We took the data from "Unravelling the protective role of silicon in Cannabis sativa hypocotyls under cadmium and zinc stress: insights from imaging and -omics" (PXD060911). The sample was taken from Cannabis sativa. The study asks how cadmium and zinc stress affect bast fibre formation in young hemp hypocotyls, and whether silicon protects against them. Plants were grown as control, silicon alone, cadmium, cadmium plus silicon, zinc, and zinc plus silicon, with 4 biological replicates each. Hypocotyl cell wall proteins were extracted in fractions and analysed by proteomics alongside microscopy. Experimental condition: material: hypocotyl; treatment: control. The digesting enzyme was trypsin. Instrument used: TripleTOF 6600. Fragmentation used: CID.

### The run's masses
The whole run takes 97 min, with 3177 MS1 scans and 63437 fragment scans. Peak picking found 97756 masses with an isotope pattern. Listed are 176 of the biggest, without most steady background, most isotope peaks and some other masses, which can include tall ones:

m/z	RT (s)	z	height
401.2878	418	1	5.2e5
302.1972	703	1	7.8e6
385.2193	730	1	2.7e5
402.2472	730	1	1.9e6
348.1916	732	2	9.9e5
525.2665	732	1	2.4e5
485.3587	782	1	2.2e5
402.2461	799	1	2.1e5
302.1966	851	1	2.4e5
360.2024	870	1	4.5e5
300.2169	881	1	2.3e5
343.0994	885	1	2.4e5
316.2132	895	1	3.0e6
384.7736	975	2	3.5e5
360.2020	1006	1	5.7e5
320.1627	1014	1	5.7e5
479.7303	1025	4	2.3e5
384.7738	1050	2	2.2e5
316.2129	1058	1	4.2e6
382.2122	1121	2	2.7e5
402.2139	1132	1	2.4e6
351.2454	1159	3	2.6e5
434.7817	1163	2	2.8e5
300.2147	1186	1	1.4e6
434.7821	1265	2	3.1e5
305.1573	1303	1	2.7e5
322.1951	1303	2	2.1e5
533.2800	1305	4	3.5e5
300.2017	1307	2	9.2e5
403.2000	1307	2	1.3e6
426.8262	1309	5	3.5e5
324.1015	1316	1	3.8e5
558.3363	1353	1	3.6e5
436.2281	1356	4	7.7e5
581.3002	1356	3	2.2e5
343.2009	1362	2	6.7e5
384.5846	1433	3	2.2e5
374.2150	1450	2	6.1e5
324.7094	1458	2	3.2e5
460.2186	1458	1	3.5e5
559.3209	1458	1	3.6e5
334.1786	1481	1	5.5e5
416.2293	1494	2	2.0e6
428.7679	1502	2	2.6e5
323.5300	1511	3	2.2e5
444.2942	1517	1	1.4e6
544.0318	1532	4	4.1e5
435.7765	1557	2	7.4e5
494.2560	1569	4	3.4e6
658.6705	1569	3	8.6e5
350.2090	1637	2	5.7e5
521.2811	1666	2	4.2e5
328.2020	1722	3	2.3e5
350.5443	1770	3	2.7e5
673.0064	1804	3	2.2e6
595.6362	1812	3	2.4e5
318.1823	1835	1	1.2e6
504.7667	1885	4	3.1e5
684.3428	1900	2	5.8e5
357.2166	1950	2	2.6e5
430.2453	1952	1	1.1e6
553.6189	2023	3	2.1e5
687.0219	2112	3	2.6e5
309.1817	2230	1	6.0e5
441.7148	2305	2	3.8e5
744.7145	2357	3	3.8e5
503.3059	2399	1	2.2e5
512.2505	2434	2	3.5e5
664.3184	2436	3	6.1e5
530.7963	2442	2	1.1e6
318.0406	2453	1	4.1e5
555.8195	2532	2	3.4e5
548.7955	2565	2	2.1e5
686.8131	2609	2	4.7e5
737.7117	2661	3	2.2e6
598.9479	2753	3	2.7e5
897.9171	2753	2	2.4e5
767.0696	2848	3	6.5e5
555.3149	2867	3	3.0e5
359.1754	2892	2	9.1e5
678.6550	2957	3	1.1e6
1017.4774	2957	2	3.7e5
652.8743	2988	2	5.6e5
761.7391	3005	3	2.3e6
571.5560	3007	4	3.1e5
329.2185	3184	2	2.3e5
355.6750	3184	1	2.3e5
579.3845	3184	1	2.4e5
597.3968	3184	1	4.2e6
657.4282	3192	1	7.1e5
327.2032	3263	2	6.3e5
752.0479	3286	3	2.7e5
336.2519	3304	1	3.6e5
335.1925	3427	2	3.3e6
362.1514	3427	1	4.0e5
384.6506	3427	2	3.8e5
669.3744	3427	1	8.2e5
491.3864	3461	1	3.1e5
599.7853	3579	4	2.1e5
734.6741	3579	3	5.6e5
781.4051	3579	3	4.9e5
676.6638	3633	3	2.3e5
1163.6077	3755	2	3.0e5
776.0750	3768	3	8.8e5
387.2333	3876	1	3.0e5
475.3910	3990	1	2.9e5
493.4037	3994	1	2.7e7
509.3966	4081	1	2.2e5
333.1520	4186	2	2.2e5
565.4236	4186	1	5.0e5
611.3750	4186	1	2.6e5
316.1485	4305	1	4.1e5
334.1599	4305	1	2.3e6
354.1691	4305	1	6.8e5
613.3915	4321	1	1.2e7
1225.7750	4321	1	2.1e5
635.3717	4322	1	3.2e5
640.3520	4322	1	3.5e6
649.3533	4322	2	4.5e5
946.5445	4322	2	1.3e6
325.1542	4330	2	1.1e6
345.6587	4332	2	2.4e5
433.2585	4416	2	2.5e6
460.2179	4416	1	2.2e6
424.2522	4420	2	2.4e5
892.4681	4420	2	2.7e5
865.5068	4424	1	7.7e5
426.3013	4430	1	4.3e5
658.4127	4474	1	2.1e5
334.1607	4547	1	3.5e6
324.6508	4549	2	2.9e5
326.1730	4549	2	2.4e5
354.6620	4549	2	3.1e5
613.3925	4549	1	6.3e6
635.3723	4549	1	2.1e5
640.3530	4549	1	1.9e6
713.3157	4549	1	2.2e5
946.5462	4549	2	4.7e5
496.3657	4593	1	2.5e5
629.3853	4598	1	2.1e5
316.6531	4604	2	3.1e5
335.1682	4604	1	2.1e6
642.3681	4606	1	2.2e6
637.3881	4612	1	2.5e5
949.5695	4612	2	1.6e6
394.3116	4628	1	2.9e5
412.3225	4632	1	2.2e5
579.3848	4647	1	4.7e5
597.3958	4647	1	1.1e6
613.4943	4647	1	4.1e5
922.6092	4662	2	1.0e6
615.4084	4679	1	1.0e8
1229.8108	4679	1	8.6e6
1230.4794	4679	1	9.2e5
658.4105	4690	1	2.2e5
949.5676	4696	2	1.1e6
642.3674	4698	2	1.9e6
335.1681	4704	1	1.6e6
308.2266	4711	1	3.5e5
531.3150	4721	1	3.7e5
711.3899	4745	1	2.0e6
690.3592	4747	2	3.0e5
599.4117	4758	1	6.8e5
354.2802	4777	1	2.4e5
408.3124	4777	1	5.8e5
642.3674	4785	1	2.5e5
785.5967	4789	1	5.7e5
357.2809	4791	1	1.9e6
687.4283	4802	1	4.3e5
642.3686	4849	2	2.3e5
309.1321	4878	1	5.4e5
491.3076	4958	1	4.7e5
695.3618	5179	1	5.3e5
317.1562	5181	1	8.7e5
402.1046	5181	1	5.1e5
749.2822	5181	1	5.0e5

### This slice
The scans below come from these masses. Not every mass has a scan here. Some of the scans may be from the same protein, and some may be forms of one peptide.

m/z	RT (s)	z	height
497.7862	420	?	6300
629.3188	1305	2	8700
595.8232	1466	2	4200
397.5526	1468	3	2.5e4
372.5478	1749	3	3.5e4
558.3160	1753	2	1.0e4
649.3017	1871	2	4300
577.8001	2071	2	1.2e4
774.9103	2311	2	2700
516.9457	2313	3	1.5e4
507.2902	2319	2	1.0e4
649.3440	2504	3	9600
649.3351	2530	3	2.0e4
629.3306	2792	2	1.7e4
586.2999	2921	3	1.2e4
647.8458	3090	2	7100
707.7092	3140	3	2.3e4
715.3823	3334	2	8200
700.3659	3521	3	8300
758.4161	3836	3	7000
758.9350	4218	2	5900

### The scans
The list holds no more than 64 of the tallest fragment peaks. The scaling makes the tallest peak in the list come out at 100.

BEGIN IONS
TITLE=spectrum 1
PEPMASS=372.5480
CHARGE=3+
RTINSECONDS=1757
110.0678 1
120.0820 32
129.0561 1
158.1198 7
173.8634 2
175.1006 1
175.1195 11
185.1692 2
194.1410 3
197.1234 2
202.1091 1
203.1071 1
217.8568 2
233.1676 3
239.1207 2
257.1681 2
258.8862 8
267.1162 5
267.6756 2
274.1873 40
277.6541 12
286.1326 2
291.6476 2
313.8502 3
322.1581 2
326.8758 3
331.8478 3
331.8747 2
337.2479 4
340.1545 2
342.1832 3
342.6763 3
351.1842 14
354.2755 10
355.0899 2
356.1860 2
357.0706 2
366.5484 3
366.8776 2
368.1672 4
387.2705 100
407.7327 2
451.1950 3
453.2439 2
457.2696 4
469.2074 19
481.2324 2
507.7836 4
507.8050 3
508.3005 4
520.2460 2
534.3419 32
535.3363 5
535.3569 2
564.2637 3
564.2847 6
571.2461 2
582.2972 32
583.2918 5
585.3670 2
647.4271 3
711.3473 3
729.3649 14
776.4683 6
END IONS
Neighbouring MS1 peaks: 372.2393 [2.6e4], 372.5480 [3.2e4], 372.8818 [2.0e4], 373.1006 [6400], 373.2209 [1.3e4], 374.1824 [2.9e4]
Annotation: 175.12 = y1; 274.19 = y2; 387.27 = y3; 194.14 = y3²⁺; 534.34 = y4; 267.68 = y4²⁺; 647.43 = y5; 776.47 = y6; 457.27 = y7²⁺; 507.78 = y8²⁺; 203.11 = b2; 340.15 = b3; 469.21 = b4; 582.30 = b5; 291.65 = b5²⁺; 729.36 = b6; 257.17 = y2-NH3; 322.16 = b3-H2O; 451.20 = b4-H2O; 564.28 = b5-H2O; 711.35 = b6-H2O; 356.19 = b6-H2O²⁺; 366.55 = prec-H2O³⁺; 366.88 = prec-NH3³⁺; 120.08 = imm(F); 535.34 = y4 13C; 583.29 = b5 13C
Sequences that fit:
1. TTHELFLVR - high
Source protein: Annexin (F8388_020175, A0A7J6HZ01)

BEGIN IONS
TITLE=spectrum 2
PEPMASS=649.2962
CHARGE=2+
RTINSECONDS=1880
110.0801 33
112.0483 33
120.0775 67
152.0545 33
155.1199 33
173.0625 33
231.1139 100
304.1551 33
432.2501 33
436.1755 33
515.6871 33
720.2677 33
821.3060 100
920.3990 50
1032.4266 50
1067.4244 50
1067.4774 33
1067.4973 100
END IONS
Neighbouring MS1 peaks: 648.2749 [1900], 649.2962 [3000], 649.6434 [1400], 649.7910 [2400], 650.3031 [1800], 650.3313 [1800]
Annotation: 304.16 = y2; 720.27 = y6; 821.31 = y7; 920.40 = y8; 1067.48 = y9; 231.11 = b2; 120.08 = imm(F)
Sequences that fit:
1. VMFVTEDGDER - high
Source protein: Purple acid phosphatase (G4B88_019144, A0A7J6HM49)

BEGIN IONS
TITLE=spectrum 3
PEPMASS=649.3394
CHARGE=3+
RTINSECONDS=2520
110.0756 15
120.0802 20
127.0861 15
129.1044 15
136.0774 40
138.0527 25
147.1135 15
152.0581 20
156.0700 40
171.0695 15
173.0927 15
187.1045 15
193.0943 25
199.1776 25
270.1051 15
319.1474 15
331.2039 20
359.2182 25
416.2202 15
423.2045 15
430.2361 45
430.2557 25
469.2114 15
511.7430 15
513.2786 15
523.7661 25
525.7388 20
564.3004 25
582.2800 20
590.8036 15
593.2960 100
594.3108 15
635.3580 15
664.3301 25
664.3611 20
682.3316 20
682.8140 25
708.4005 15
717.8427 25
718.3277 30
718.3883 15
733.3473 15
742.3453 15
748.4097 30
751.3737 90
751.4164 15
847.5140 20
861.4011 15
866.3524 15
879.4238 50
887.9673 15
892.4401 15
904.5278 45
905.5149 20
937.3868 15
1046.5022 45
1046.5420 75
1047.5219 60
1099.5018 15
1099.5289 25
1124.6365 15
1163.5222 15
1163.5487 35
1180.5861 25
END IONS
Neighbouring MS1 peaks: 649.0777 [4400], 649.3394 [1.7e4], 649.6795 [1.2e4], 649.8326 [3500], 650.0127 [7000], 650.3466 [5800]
Annotation: 430.24 = y4; 593.30 = y5; 664.33 = y6; 751.37 = y7; 879.42 = y9; 1099.53 = y11; 423.20 = b4; 635.36 = b6; 748.41 = b7; 847.51 = b8; 904.53 = b9; 1124.64 = b11; 733.35 = y7-H2O; 861.40 = y9-H2O; 1180.59 = y12-H2O; 590.80 = y12-H2O²⁺; 136.08 = imm(Y)
Sequences that fit:
1. LDHGVLLVGYGASAYAPSR - fairly high
Source protein: Cysteine proteinase (F8388_024125, A0A7J6FXJ0)

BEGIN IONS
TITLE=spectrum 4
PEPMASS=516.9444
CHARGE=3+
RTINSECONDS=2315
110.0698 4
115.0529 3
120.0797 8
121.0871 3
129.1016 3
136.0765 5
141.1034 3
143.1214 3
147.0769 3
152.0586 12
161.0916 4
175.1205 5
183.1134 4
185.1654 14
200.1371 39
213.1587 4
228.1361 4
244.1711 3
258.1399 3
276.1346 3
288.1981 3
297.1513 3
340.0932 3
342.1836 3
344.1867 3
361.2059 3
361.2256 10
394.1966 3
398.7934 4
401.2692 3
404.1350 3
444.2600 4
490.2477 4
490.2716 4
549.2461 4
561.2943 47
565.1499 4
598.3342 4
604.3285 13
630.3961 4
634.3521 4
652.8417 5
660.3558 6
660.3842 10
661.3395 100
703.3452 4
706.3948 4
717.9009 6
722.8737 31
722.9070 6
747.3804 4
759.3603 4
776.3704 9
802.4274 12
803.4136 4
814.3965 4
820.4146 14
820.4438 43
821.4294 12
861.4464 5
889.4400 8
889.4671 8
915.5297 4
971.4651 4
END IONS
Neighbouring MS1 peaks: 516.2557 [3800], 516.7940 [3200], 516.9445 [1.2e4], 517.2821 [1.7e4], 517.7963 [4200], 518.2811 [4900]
Annotation: 175.12 = y1; 361.23 = y3; 490.27 = y4; 561.29 = y5; 660.36 = y6; 604.33 = y10²⁺; 717.90 = y12²⁺; 228.14 = b2; 342.18 = b3; 661.34 = b5; 776.37 = b6; 889.44 = b7; 344.19 = y3-NH3; 652.84 = y11-NH3²⁺; 759.36 = b6-NH3; 971.47 = b8-NH3; 200.14 = a2; 185.17 = internal IV-CO; 213.16 = internal IV; 549.25 = internal NYRD; 136.08 = imm(Y)
Sequences that fit:
1. NINYRDIVAESVR - high
Source protein: Polygalacturonase (F8388_023521, A0A7J6GNZ2)

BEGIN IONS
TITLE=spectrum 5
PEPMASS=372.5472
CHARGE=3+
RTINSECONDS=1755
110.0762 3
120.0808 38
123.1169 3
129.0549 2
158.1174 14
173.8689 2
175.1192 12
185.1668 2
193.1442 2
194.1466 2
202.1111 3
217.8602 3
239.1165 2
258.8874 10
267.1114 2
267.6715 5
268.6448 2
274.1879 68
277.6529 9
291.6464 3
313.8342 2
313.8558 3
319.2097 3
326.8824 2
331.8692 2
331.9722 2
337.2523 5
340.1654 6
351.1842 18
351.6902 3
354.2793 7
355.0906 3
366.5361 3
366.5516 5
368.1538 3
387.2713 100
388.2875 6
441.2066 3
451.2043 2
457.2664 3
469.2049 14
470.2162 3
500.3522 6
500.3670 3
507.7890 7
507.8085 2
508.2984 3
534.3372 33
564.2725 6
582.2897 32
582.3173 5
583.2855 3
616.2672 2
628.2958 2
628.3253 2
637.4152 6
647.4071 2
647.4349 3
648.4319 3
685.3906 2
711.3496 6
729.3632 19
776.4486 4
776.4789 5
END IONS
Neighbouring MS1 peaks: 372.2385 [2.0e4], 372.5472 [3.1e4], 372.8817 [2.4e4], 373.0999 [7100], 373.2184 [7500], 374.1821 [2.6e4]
The same precursor as scan 1 and at about the same time. Recurring here: that scan's y3, y3²⁺, y4, y4²⁺, y5, y6, y7²⁺ and y8²⁺.
Annotation: 175.12 = y1; 274.19 = y2; 387.27 = y3; 194.15 = y3²⁺; 534.34 = y4; 267.67 = y4²⁺; 647.43 = y5; 776.48 = y6; 457.27 = y7²⁺; 507.79 = y8²⁺; 340.17 = b3; 469.20 = b4; 582.29 = b5; 291.65 = b5²⁺; 729.36 = b6; 451.20 = b4-H2O; 564.27 = b5-H2O; 711.35 = b6-H2O; 441.21 = a4; 366.54 = prec-H2O³⁺; 239.12 = internal TH; 267.11 = internal HE; 368.15 = internal THE; 120.08 = imm(F); 470.22 = b4 13C; 508.30 = y8²⁺ 13C; 583.29 = b5 13C
Sequences that fit:
1. TTHELFLVR - high
Source protein: Annexin (F8388_020175, A0A7J6HZ01)

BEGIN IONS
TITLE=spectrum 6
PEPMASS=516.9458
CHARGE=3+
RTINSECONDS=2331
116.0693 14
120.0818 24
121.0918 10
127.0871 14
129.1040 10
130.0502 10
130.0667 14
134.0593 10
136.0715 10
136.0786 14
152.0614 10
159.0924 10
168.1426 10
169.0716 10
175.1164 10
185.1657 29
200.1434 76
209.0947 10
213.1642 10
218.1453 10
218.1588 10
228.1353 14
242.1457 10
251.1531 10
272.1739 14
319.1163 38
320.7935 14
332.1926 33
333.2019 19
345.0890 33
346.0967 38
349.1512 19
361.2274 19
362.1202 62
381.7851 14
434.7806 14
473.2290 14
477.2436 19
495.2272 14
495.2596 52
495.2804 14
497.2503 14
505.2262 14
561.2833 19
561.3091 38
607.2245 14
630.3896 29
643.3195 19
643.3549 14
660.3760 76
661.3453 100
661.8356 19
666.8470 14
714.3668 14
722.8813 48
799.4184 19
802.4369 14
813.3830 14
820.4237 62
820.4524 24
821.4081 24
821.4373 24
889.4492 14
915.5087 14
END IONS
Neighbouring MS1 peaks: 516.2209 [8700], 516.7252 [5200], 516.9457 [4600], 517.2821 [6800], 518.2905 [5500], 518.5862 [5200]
Same precursor as scan 4 and at about the same time. Recurring here: that scan's b2, b5, b7, y1 and y3.
Annotation: 175.12 = y1; 361.23 = y3; 561.31 = y5; 660.38 = y6; 228.14 = b2; 505.23 = b4; 661.35 = b5; 889.45 = b7; 473.23 = y4-NH3; 643.35 = y6-NH3; 643.32 = b5-H2O; 200.14 = a2; 477.24 = a4; 136.08 = imm(Y)
Sequences that fit:
1. NINYRDIVAESVR - high
Source protein: Polygalacturonase (F8388_023521, A0A7J6GNZ2)

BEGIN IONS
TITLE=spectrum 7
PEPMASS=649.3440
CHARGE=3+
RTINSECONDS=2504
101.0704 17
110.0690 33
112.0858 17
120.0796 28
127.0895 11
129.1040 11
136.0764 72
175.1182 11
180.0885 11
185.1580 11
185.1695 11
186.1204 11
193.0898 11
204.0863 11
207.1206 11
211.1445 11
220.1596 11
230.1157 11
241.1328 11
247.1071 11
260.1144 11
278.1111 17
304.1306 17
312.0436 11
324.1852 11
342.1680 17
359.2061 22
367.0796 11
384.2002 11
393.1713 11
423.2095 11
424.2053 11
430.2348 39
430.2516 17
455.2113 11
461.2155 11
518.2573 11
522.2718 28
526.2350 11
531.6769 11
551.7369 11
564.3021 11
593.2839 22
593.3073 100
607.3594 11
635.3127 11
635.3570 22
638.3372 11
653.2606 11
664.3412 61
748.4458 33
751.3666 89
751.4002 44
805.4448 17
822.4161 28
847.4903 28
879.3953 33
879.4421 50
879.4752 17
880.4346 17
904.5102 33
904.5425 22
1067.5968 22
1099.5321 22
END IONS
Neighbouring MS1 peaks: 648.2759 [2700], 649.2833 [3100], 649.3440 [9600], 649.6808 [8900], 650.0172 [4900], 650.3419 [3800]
Same precursor as scan 3 and at about the same time. The peaks in common include scan 3's b6, b9, y4, y5, y6, y7, y9 and y11.
Annotation: 175.12 = y1; 359.21 = y3; 430.23 = y4; 593.31 = y5; 664.34 = y6; 751.37 = y7; 822.42 = y8; 879.44 = y9; 1099.53 = y11; 423.21 = b4; 522.27 = b5; 635.36 = b6; 748.45 = b7; 847.49 = b8; 904.51 = b9; 1067.60 = b10; 342.17 = y3-NH3; 607.36 = a6; 230.12 = internal ASA; 278.11 = internal GYG; 110.07 = imm(H); 112.09 = imm(R-NH3); 136.08 = imm(Y); 880.43 = y9 13C
Sequences that fit:
1. LDHGVLLVGYGASAYAPSR - high
Source protein: Cysteine proteinase (F8388_024125, A0A7J6FXJ0)

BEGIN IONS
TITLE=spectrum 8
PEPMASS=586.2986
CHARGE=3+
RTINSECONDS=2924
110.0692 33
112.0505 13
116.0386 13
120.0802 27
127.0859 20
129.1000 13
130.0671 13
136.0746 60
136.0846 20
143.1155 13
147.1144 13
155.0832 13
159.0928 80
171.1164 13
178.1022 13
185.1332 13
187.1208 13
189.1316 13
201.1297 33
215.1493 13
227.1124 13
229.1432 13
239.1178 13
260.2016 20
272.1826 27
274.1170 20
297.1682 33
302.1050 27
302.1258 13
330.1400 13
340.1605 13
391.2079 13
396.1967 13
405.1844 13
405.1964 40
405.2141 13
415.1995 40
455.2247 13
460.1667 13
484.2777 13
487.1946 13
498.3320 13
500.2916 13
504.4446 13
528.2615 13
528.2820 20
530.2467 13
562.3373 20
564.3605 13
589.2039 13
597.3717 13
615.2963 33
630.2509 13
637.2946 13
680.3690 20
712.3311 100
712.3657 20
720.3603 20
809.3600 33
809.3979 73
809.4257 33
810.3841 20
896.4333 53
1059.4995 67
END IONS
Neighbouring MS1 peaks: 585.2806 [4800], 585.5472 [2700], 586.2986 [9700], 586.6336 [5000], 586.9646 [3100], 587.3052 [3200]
Annotation: 528.26 = y4; 615.30 = y5; 712.33 = y6; 809.40 = y7; 405.20 = y7²⁺; 896.43 = y8; 1059.50 = y9; 530.25 = y9²⁺; 415.20 = b3; 528.28 = b4; 396.20 = y7-H2O²⁺; 680.37 = b6-H2O; 201.13 = a2; 500.29 = a4; 143.12 = internal LG-CO; 171.12 = internal LG; 110.07 = imm(H); 136.07 = imm(Y); 159.09 = imm(W)
Sequences that fit:
1. LDWLGIYSPPSSEHR - high
Source protein: Purple acid phosphatase (G4B88_019144, A0A7J6HM49)

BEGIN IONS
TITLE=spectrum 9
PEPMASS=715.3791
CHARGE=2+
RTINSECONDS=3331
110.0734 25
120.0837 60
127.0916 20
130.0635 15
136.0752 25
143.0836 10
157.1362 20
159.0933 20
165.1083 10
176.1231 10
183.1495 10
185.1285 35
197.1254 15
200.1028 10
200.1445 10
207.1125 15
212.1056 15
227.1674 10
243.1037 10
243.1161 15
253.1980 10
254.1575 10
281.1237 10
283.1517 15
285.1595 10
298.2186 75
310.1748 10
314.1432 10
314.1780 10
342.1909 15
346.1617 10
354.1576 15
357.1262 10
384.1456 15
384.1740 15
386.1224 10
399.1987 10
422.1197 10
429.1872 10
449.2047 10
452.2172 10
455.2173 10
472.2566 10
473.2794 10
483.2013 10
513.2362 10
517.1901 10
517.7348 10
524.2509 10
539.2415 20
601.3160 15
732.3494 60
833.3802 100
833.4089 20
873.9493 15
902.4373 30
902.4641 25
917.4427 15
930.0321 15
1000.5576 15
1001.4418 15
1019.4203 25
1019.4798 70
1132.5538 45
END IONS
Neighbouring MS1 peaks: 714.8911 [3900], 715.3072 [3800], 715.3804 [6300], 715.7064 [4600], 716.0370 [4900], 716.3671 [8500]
Annotation: 472.26 = y4; 601.32 = y5; 732.35 = y6; 833.38 = y7; 1019.48 = y8; 1132.55 = y9; 185.13 = b2; 298.22 = b3; 455.22 = y4-NH3; 1001.44 = y8-H2O; 157.14 = a2; 429.19 = internal MEPA; 159.09 = imm(W)
Sequences that fit:
1. ALLLWTMEPAER - high
Source protein: Annexin (F8388_020175, A0A7J6HZ01)

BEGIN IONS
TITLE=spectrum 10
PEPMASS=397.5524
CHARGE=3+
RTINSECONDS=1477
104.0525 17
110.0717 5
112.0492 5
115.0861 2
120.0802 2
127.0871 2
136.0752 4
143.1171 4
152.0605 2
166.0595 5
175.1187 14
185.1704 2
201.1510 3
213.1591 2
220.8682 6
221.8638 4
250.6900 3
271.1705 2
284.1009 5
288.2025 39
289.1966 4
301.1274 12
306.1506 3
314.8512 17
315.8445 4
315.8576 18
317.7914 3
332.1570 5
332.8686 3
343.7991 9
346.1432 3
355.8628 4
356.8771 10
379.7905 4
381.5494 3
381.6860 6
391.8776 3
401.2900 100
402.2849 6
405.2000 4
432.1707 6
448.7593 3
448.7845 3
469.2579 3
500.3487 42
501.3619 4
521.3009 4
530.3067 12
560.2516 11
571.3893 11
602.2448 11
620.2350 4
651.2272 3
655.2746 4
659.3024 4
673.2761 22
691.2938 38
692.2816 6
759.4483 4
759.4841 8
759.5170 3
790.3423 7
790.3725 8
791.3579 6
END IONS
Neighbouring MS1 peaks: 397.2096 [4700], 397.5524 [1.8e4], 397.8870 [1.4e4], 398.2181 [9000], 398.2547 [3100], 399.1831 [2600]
Annotation: 175.12 = y1; 288.20 = y2; 401.29 = y3; 201.15 = y3²⁺; 500.35 = y4; 250.69 = y4²⁺; 571.39 = y5; 759.48 = y7; 448.76 = y8²⁺; 530.31 = y9²⁺; 432.17 = b3; 620.24 = b5; 691.29 = b6; 346.14 = b6²⁺; 790.34 = b7; 271.17 = y2-NH3; 521.30 = y9-H2O²⁺; 602.24 = b5-H2O; 673.28 = b6-H2O; 391.88 = prec-NH3³⁺; 213.16 = internal VL; 301.13 = internal YH; 104.05 = imm(M); 110.07 = imm(H); 136.08 = imm(Y); 791.36 = b7 13C
Sequences that fit:
1. MYHSTAVLLR - high
Source protein: Aldehyde oxidase GLOX (F8388_014588, A0A7J6EIQ2)

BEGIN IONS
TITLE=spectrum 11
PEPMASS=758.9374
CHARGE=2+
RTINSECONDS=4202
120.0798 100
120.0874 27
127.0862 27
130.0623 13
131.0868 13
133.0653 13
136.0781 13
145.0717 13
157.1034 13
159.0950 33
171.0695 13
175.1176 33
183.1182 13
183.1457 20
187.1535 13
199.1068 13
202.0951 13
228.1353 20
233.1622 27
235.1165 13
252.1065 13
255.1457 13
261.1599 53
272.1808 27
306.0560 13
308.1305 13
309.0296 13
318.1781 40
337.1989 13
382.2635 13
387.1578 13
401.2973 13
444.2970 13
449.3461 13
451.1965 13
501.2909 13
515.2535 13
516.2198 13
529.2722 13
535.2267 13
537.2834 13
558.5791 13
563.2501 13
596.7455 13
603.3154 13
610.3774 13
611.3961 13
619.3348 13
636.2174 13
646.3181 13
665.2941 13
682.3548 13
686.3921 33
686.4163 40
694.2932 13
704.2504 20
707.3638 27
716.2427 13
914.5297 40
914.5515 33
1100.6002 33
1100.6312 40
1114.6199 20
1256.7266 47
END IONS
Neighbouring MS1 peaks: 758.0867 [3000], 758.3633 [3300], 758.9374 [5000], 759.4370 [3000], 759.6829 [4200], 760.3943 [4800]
Annotation: 175.12 = y1; 401.30 = y3; 686.42 = y6; 914.53 = y8; 1100.60 = y9; 1256.73 = y11; 261.16 = b2; 318.18 = b3; 603.32 = b5; 611.40 = y5-H2O; 233.16 = a2; 120.08 = imm(F)
Sequences that fit:
1. IFGVWLDGVELLR - high
Source protein: Peptide N-acetyl-beta-D-glucosaminyl asparaginase amidase A N-terminal domain-containing protein (F8388_000441, A0A7J6EZJ5)

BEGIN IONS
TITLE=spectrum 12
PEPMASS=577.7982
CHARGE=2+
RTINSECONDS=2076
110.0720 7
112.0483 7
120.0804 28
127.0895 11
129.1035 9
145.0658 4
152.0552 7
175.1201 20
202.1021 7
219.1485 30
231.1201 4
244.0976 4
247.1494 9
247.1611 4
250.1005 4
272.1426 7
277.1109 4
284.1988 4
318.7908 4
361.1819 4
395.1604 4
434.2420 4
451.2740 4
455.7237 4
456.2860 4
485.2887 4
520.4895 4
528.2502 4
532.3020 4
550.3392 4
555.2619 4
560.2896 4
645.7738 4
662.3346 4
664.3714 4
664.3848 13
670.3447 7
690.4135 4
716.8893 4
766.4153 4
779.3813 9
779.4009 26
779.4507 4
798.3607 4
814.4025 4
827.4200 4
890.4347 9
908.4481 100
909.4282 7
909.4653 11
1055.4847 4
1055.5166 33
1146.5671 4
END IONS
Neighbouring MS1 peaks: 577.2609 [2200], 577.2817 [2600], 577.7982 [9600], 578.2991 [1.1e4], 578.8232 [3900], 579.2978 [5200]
Annotation: 175.12 = y1; 451.27 = y3; 550.34 = y4; 664.37 = y5; 779.40 = y6; 908.45 = y7; 1055.52 = y8; 528.25 = y8²⁺; 247.15 = b2; 434.24 = y3-NH3; 890.43 = y7-H2O; 219.15 = a2; 120.08 = imm(F); 909.47 = y7 13C
Sequences that fit:
1. VFEDNVYIR - high
Source protein: 4-hydroxy-4-methyl-2-oxoglutarate aldolase (G4B88_005180, A0A7J6EP64)

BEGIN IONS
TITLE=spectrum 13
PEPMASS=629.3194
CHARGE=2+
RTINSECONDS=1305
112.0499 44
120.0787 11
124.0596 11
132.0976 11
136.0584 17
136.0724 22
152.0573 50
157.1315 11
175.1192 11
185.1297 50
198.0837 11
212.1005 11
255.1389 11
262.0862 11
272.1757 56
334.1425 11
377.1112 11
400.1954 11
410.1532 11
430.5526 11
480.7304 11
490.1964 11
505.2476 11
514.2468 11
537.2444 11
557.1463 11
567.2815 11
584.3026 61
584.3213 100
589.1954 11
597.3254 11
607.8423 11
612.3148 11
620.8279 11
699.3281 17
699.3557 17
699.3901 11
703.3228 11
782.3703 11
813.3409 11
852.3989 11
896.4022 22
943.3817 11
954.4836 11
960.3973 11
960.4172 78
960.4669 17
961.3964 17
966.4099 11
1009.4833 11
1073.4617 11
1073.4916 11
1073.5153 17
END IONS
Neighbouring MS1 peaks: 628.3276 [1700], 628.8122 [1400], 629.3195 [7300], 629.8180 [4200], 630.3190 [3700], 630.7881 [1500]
Annotation: 175.12 = y1; 272.18 = y2; 584.32 = y5; 699.36 = y6; 960.42 = y8; 480.73 = y8²⁺; 1073.52 = y9; 537.24 = y9²⁺; 185.13 = b2; 255.14 = y2-NH3; 567.28 = y5-NH3; 943.38 = y8-NH3; 157.13 = a2; 597.33 = prec-CH4SO²⁺; 620.83 = prec-NH3²⁺; 262.09 = internal NM[+15.9949]; 377.11 = internal NM[+15.9949]D; 490.20 = internal INM[+15.9949]D
Sequences that fit:
1. IAINM[+15.9949]DPNTPR - high
Source protein: Peroxidase (A0A803PEE8)

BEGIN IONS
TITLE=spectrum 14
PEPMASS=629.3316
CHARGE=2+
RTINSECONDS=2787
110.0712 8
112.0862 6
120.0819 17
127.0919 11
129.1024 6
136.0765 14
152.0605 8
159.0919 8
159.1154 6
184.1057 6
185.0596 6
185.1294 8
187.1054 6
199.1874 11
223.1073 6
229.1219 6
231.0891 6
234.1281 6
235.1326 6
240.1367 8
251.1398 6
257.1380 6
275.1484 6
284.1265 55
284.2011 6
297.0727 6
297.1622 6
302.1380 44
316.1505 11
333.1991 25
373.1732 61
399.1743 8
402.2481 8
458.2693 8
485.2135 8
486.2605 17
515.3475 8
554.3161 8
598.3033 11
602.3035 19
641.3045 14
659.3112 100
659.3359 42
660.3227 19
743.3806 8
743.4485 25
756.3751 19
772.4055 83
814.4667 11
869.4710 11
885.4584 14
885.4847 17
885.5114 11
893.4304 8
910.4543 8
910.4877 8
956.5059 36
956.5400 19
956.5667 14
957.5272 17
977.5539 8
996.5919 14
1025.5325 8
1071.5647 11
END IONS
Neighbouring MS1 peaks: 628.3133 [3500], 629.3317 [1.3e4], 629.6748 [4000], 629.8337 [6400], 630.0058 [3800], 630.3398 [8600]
Annotation: 333.20 = y2; 602.30 = y5; 659.31 = y6; 772.41 = y7; 885.48 = y8; 956.51 = y9; 302.14 = b3; 373.17 = b4; 486.26 = b5; 129.10 = y1-H2O; 641.30 = y6-H2O; 185.06 = b2-H2O; 284.13 = b3-H2O; 458.27 = a5; 159.12 = internal SV-CO; 185.13 = internal AI; 187.11 = internal SV; 284.20 = internal VAI; 399.17 = internal PDW; 159.09 = imm(W); 660.32 = y6 13C
Sequences that fit:
1. DSVAILGGPDWK - high
Source protein: Peroxidase (LOC115719602, A0A803PWX8)

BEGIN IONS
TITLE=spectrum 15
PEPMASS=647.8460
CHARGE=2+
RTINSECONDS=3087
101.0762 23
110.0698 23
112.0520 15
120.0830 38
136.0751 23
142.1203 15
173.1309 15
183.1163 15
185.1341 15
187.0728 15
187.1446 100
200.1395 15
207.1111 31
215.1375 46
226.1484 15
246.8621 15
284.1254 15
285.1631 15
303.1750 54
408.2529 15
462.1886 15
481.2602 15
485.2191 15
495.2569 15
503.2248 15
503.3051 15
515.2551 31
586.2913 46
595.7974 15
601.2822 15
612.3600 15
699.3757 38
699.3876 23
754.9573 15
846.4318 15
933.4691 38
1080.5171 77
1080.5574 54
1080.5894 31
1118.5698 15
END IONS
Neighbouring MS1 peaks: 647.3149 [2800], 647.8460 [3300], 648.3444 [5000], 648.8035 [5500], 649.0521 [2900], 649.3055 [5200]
Annotation: 303.18 = y2; 515.26 = y4; 586.29 = y5; 699.38 = y6; 846.43 = y7; 933.47 = y8; 215.14 = b2; 285.16 = y2-H2O; 187.14 = a2; 284.13 = internal APD; 495.26 = internal IFSF; 120.08 = imm(F)
Sequences that fit:
1. TIFSFIAPDQR - high
Source protein: Uncharacterized protein (F8388_020019, A0A7J6ERD5)

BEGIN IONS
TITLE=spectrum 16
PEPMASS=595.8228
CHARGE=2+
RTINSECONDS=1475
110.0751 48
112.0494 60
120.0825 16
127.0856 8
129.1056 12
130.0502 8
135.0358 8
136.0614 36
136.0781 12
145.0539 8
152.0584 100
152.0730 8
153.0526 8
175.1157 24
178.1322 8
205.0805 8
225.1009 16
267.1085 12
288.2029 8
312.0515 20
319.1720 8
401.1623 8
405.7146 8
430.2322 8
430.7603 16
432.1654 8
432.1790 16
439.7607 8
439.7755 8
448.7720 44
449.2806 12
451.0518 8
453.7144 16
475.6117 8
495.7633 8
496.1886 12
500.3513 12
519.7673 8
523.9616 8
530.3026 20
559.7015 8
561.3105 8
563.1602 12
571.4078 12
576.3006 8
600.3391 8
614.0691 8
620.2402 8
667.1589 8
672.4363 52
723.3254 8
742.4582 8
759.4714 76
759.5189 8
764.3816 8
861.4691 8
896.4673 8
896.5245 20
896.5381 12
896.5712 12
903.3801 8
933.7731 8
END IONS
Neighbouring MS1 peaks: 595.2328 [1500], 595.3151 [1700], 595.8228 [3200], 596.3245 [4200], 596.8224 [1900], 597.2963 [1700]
The same neutral mass as scan 10, at another charge and at about the same time. Shared peaks include scan 10's b3, b5, y1, y2, y4, y7 and y9²⁺.
Annotation: 175.12 = y1; 288.20 = y2; 500.35 = y4; 571.41 = y5; 672.44 = y6; 759.47 = y7; 896.52 = y8; 448.77 = y8²⁺; 530.30 = y9²⁺; 432.17 = b3; 620.24 = b5; 742.46 = y7-NH3; 439.76 = y8-H2O²⁺; 267.11 = a2; 136.08 = imm(Y); 449.28 = y8²⁺ 13C
Sequences that fit:
1. MYHSTAVLLR - high
Source protein: Aldehyde oxidase GLOX (F8388_014588, A0A7J6EIQ2)

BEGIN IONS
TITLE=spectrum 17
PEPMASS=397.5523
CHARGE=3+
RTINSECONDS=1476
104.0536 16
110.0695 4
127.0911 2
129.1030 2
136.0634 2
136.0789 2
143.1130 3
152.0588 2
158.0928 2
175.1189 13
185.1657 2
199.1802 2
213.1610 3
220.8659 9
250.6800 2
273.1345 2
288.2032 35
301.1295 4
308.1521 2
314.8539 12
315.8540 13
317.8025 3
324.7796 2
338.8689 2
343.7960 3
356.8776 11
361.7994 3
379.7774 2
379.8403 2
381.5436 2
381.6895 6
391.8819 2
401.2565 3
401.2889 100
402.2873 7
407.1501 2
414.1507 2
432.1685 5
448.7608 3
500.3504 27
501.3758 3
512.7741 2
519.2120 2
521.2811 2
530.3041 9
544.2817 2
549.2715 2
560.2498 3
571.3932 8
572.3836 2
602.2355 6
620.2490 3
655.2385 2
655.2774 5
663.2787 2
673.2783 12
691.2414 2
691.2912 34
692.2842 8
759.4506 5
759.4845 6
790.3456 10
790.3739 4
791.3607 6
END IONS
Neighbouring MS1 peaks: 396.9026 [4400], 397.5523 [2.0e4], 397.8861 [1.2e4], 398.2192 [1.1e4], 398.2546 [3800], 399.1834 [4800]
The same precursor as scan 10 and at about the same time. The peaks in common include that scan's y1, y2, y3, y4, y5, y7, y8²⁺ and y9²⁺.
Annotation: 175.12 = y1; 288.20 = y2; 401.29 = y3; 500.35 = y4; 250.68 = y4²⁺; 571.39 = y5; 759.48 = y7; 448.76 = y8²⁺; 530.30 = y9²⁺; 432.17 = b3; 519.21 = b4; 620.25 = b5; 691.29 = b6; 790.35 = b7; 158.09 = y1-NH3; 521.28 = y9-H2O²⁺; 414.15 = b3-H2O; 602.24 = b5-H2O; 673.28 = b6-H2O; 391.88 = prec-NH3³⁺; 185.17 = internal VL-CO; 213.16 = internal VL; 273.13 = internal YH-CO; 301.13 = internal YH; 104.05 = imm(M); 110.07 = imm(H); 402.29 = y3 13C; 692.28 = b6 13C; 791.36 = b7 13C
Sequences that fit:
1. MYHSTAVLLR - high
Source protein: Aldehyde oxidase GLOX (F8388_014588, A0A7J6EIQ2)

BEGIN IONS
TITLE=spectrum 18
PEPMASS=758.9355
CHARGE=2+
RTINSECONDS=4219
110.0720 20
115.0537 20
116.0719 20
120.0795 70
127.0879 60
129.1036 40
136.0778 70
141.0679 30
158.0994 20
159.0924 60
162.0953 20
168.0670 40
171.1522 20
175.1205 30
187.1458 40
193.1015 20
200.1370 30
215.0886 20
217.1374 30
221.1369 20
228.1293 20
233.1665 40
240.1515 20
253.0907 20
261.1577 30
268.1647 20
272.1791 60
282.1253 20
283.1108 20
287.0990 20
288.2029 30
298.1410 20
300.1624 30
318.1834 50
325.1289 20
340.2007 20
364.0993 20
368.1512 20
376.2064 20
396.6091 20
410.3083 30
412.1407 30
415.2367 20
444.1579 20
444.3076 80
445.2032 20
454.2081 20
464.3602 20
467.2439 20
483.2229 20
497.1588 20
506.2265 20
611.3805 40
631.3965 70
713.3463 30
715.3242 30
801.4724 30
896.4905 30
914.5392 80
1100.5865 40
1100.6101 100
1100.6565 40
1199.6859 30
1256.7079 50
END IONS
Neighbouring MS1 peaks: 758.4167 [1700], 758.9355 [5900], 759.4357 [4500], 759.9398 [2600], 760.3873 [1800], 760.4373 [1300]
The same precursor as scan 11 and at about the same time. Shared peaks include that scan's b2, b3, y1, y8, y9 and y11.
Annotation: 175.12 = y1; 288.20 = y2; 914.54 = y8; 1100.61 = y9; 1199.69 = y10; 1256.71 = y11; 261.16 = b2; 318.18 = b3; 611.38 = y5-H2O; 233.17 = a2; 120.08 = imm(F); 159.09 = imm(W)
Sequences that fit:
1. IFGVWLDGVELLR - high
Source protein: Peptide N-acetyl-beta-D-glucosaminyl asparaginase amidase A N-terminal domain-containing protein (F8388_000441, A0A7J6EZJ5)

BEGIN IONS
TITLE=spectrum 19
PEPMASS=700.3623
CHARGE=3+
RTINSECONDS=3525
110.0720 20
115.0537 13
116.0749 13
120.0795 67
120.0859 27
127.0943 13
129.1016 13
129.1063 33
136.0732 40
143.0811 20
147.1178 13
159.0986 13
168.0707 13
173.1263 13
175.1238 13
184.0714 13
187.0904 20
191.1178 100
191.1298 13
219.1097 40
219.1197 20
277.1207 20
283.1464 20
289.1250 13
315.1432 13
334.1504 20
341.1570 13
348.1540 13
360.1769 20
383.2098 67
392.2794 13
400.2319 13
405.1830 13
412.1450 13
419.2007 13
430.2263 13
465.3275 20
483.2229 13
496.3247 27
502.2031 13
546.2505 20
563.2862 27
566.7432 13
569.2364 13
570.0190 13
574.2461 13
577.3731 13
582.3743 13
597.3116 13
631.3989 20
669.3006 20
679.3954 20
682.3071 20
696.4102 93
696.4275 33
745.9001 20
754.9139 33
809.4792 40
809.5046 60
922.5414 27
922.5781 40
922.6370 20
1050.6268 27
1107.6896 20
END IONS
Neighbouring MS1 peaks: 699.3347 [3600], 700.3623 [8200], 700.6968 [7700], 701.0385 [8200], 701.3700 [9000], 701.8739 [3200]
Annotation: 175.12 = y1; 383.21 = y3; 696.41 = y6; 809.50 = y7; 922.58 = y8; 1050.63 = y9; 1107.69 = y10; 754.91 = y14²⁺; 219.11 = b2; 348.15 = b3; 405.18 = b4; 679.40 = y6-NH3; 745.90 = y14-H2O²⁺; 191.12 = a2; 277.12 = internal FE; 110.07 = imm(H); 120.08 = imm(F)
Sequences that fit:
1. AFEGWGTNEGQIISILAHR - high
Source protein: Annexin (F8388_020175, A0A7J6HZ01)

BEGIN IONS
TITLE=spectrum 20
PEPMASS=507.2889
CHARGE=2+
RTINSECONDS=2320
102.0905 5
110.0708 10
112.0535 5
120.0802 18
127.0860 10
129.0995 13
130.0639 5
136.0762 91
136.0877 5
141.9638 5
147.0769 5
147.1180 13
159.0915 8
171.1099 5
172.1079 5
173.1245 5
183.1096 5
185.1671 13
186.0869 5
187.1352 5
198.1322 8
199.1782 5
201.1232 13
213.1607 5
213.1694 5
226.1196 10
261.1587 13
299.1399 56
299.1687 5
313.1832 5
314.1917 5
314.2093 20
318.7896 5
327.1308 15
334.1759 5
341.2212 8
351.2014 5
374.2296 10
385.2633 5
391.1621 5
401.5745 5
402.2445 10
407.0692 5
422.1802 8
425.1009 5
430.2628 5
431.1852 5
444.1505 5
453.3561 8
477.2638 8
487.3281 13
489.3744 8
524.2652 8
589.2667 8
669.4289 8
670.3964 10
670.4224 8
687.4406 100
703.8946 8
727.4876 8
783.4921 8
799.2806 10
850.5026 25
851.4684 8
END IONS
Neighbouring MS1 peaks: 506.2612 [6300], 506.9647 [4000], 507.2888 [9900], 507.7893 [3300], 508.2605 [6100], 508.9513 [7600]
Annotation: 147.12 = y1; 261.16 = y2; 374.23 = y3; 487.33 = y4; 687.44 = y6; 850.50 = y7; 327.13 = b2; 129.10 = y1-H2O; 669.43 = y6-H2O; 670.42 = y6-NH3; 299.14 = a2; 183.11 = internal SL-H2O; 201.12 = internal SL; 314.21 = internal SLL; 341.22 = internal LLN; 477.26 = internal YSLL; 136.08 = imm(Y)
Sequences that fit:
1. YYSLLLNK - high
Source protein: Peptide N-acetyl-beta-D-glucosaminyl asparaginase amidase A N-terminal domain-containing protein (F8388_000441, A0A7J6EZJ5)

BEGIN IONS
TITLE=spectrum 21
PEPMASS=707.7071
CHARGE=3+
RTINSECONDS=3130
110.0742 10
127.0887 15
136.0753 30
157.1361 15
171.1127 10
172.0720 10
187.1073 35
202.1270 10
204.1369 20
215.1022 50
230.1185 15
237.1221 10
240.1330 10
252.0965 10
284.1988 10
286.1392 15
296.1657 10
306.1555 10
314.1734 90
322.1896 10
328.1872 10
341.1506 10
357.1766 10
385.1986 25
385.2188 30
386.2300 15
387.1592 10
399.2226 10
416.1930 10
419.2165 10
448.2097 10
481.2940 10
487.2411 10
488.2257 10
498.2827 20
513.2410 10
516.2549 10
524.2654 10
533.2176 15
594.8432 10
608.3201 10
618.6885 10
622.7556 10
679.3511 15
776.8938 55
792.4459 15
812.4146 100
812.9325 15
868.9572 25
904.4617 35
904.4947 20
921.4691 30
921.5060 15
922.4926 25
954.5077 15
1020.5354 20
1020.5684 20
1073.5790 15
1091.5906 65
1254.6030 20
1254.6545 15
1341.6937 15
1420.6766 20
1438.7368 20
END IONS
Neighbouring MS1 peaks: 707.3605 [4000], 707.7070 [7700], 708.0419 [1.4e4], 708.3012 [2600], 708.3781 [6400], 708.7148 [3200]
Annotation: 204.14 = y2; 679.35 = y6; 792.45 = y7; 921.47 = y8; 1020.54 = y9; 1091.59 = y10; 1254.65 = y11; 1341.69 = y12; 1438.74 = y13; 776.89 = y15²⁺; 812.41 = y16²⁺; 868.96 = y17²⁺; 904.46 = y18²⁺; 215.10 = b2; 314.17 = b3; 385.20 = b4; 498.28 = b5; 448.21 = y4-H2O; 1073.58 = y10-H2O; 296.17 = b3-H2O; 187.11 = a2; 171.11 = internal VA; 284.20 = internal VAL; 399.22 = internal VELG; 136.08 = imm(Y)
Sequences that fit:
1. DVVALAGGPSYAVELGRFDGK - high
Source protein: Peroxidase (A0A803PEE8)

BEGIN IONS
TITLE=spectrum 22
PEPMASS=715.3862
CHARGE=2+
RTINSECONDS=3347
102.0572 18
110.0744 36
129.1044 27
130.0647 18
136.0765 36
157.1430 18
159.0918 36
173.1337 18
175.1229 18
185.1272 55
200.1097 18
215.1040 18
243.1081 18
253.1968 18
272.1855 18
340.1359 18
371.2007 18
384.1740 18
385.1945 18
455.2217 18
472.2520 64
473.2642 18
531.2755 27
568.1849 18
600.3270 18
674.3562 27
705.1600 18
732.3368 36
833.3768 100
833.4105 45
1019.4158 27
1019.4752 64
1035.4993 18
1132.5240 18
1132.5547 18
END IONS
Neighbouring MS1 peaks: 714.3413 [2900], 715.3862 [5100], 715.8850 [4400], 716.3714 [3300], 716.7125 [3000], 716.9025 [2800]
The same precursor as scan 9 and at about the same time. Shared peaks include scan 9's b2, y4, y6, y7, y8 and y9.
Annotation: 175.12 = y1; 472.25 = y4; 732.34 = y6; 833.38 = y7; 1019.48 = y8; 1132.55 = y9; 185.13 = b2; 455.22 = y4-NH3; 102.06 = imm(E); 159.09 = imm(W)
Sequences that fit:
1. ALLLWTMEPAER - high
Source protein: Annexin (F8388_020175, A0A7J6HZ01)

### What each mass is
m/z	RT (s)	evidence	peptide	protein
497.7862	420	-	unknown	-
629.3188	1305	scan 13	IAINM[+15.9949]DPNTPR	Peroxidase (A0A803PEE8)
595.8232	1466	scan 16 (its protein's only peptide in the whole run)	MYHSTAVLLR	Aldehyde oxidase GLOX (A0A7J6EIQ2) (rests on one peptide)
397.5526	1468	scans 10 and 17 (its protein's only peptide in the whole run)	MYHSTAVLLR	Aldehyde oxidase GLOX (A0A7J6EIQ2) (rests on one peptide)
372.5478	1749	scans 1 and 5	TTHELFLVR	Annexin (A0A7J6HZ01)
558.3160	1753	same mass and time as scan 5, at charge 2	TTHELFLVR	Annexin (A0A7J6HZ01)
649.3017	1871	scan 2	VMFVTEDGDER	Purple acid phosphatase (A0A7J6HM49)
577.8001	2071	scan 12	VFEDNVYIR	4-hydroxy-4-methyl-2-oxoglutarate aldolase (A0A7J6EP64)
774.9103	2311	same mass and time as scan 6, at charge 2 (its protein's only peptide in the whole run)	NINYRDIVAESVR	Polygalacturonase (A0A7J6GNZ2) (rests on one peptide)
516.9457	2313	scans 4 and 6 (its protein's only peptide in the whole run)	NINYRDIVAESVR	Polygalacturonase (A0A7J6GNZ2) (rests on one peptide)
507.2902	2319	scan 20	YYSLLLNK	Peptide N-acetyl-beta-D-glucosaminyl asparaginase amidase A N-terminal domain-containing protein (A0A7J6EZJ5)
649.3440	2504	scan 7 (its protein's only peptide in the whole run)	LDHGVLLVGYGASAYAPSR	Cysteine proteinase (A0A7J6FXJ0) (rests on one peptide)
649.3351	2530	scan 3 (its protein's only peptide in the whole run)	LDHGVLLVGYGASAYAPSR	Cysteine proteinase (A0A7J6FXJ0) (rests on one peptide)
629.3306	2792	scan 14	DSVAILGGPDWK	Peroxidase (A0A803PWX8)
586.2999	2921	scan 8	LDWLGIYSPPSSEHR	Purple acid phosphatase (A0A7J6HM49)
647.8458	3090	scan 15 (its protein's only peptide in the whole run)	TIFSFIAPDQR	Uncharacterized protein (A0A7J6ERD5) (rests on one peptide)
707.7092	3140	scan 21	DVVALAGGPSYAVELGRFDGK	Peroxidase (A0A803PEE8)
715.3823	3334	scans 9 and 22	ALLLWTMEPAER	Annexin (A0A7J6HZ01)
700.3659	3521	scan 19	AFEGWGTNEGQIISILAHR	Annexin (A0A7J6HZ01)
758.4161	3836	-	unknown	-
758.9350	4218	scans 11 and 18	IFGVWLDGVELLR	Peptide N-acetyl-beta-D-glucosaminyl asparaginase amidase A N-terminal domain-containing protein (A0A7J6EZJ5)

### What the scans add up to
- Scans 1, 5, 9, 19 and 22: 3 peptides of Annexin (F8388_020175, A0A7J6HZ01). These scans cover residues 23-41, 76-87 and 114-122 of its 317 residues.
- Scans 2 and 8: 2 peptides of Purple acid phosphatase (G4B88_019144, A0A7J6HM49). These scans cover residues 64-78 and 171-181 of its 672 residues.
- Scans 11, 18 and 20: 2 peptides of Peptide N-acetyl-beta-D-glucosaminyl asparaginase amidase A N-terminal domain-containing protein (F8388_000441, A0A7J6EZJ5). These scans cover residues 123-135 and 157-164 of its 622 residues.
- Scans 13 and 21: 2 peptides of Peroxidase (A0A803PEE8). These scans cover residues 186-206 and 291-301 of its 376 residues.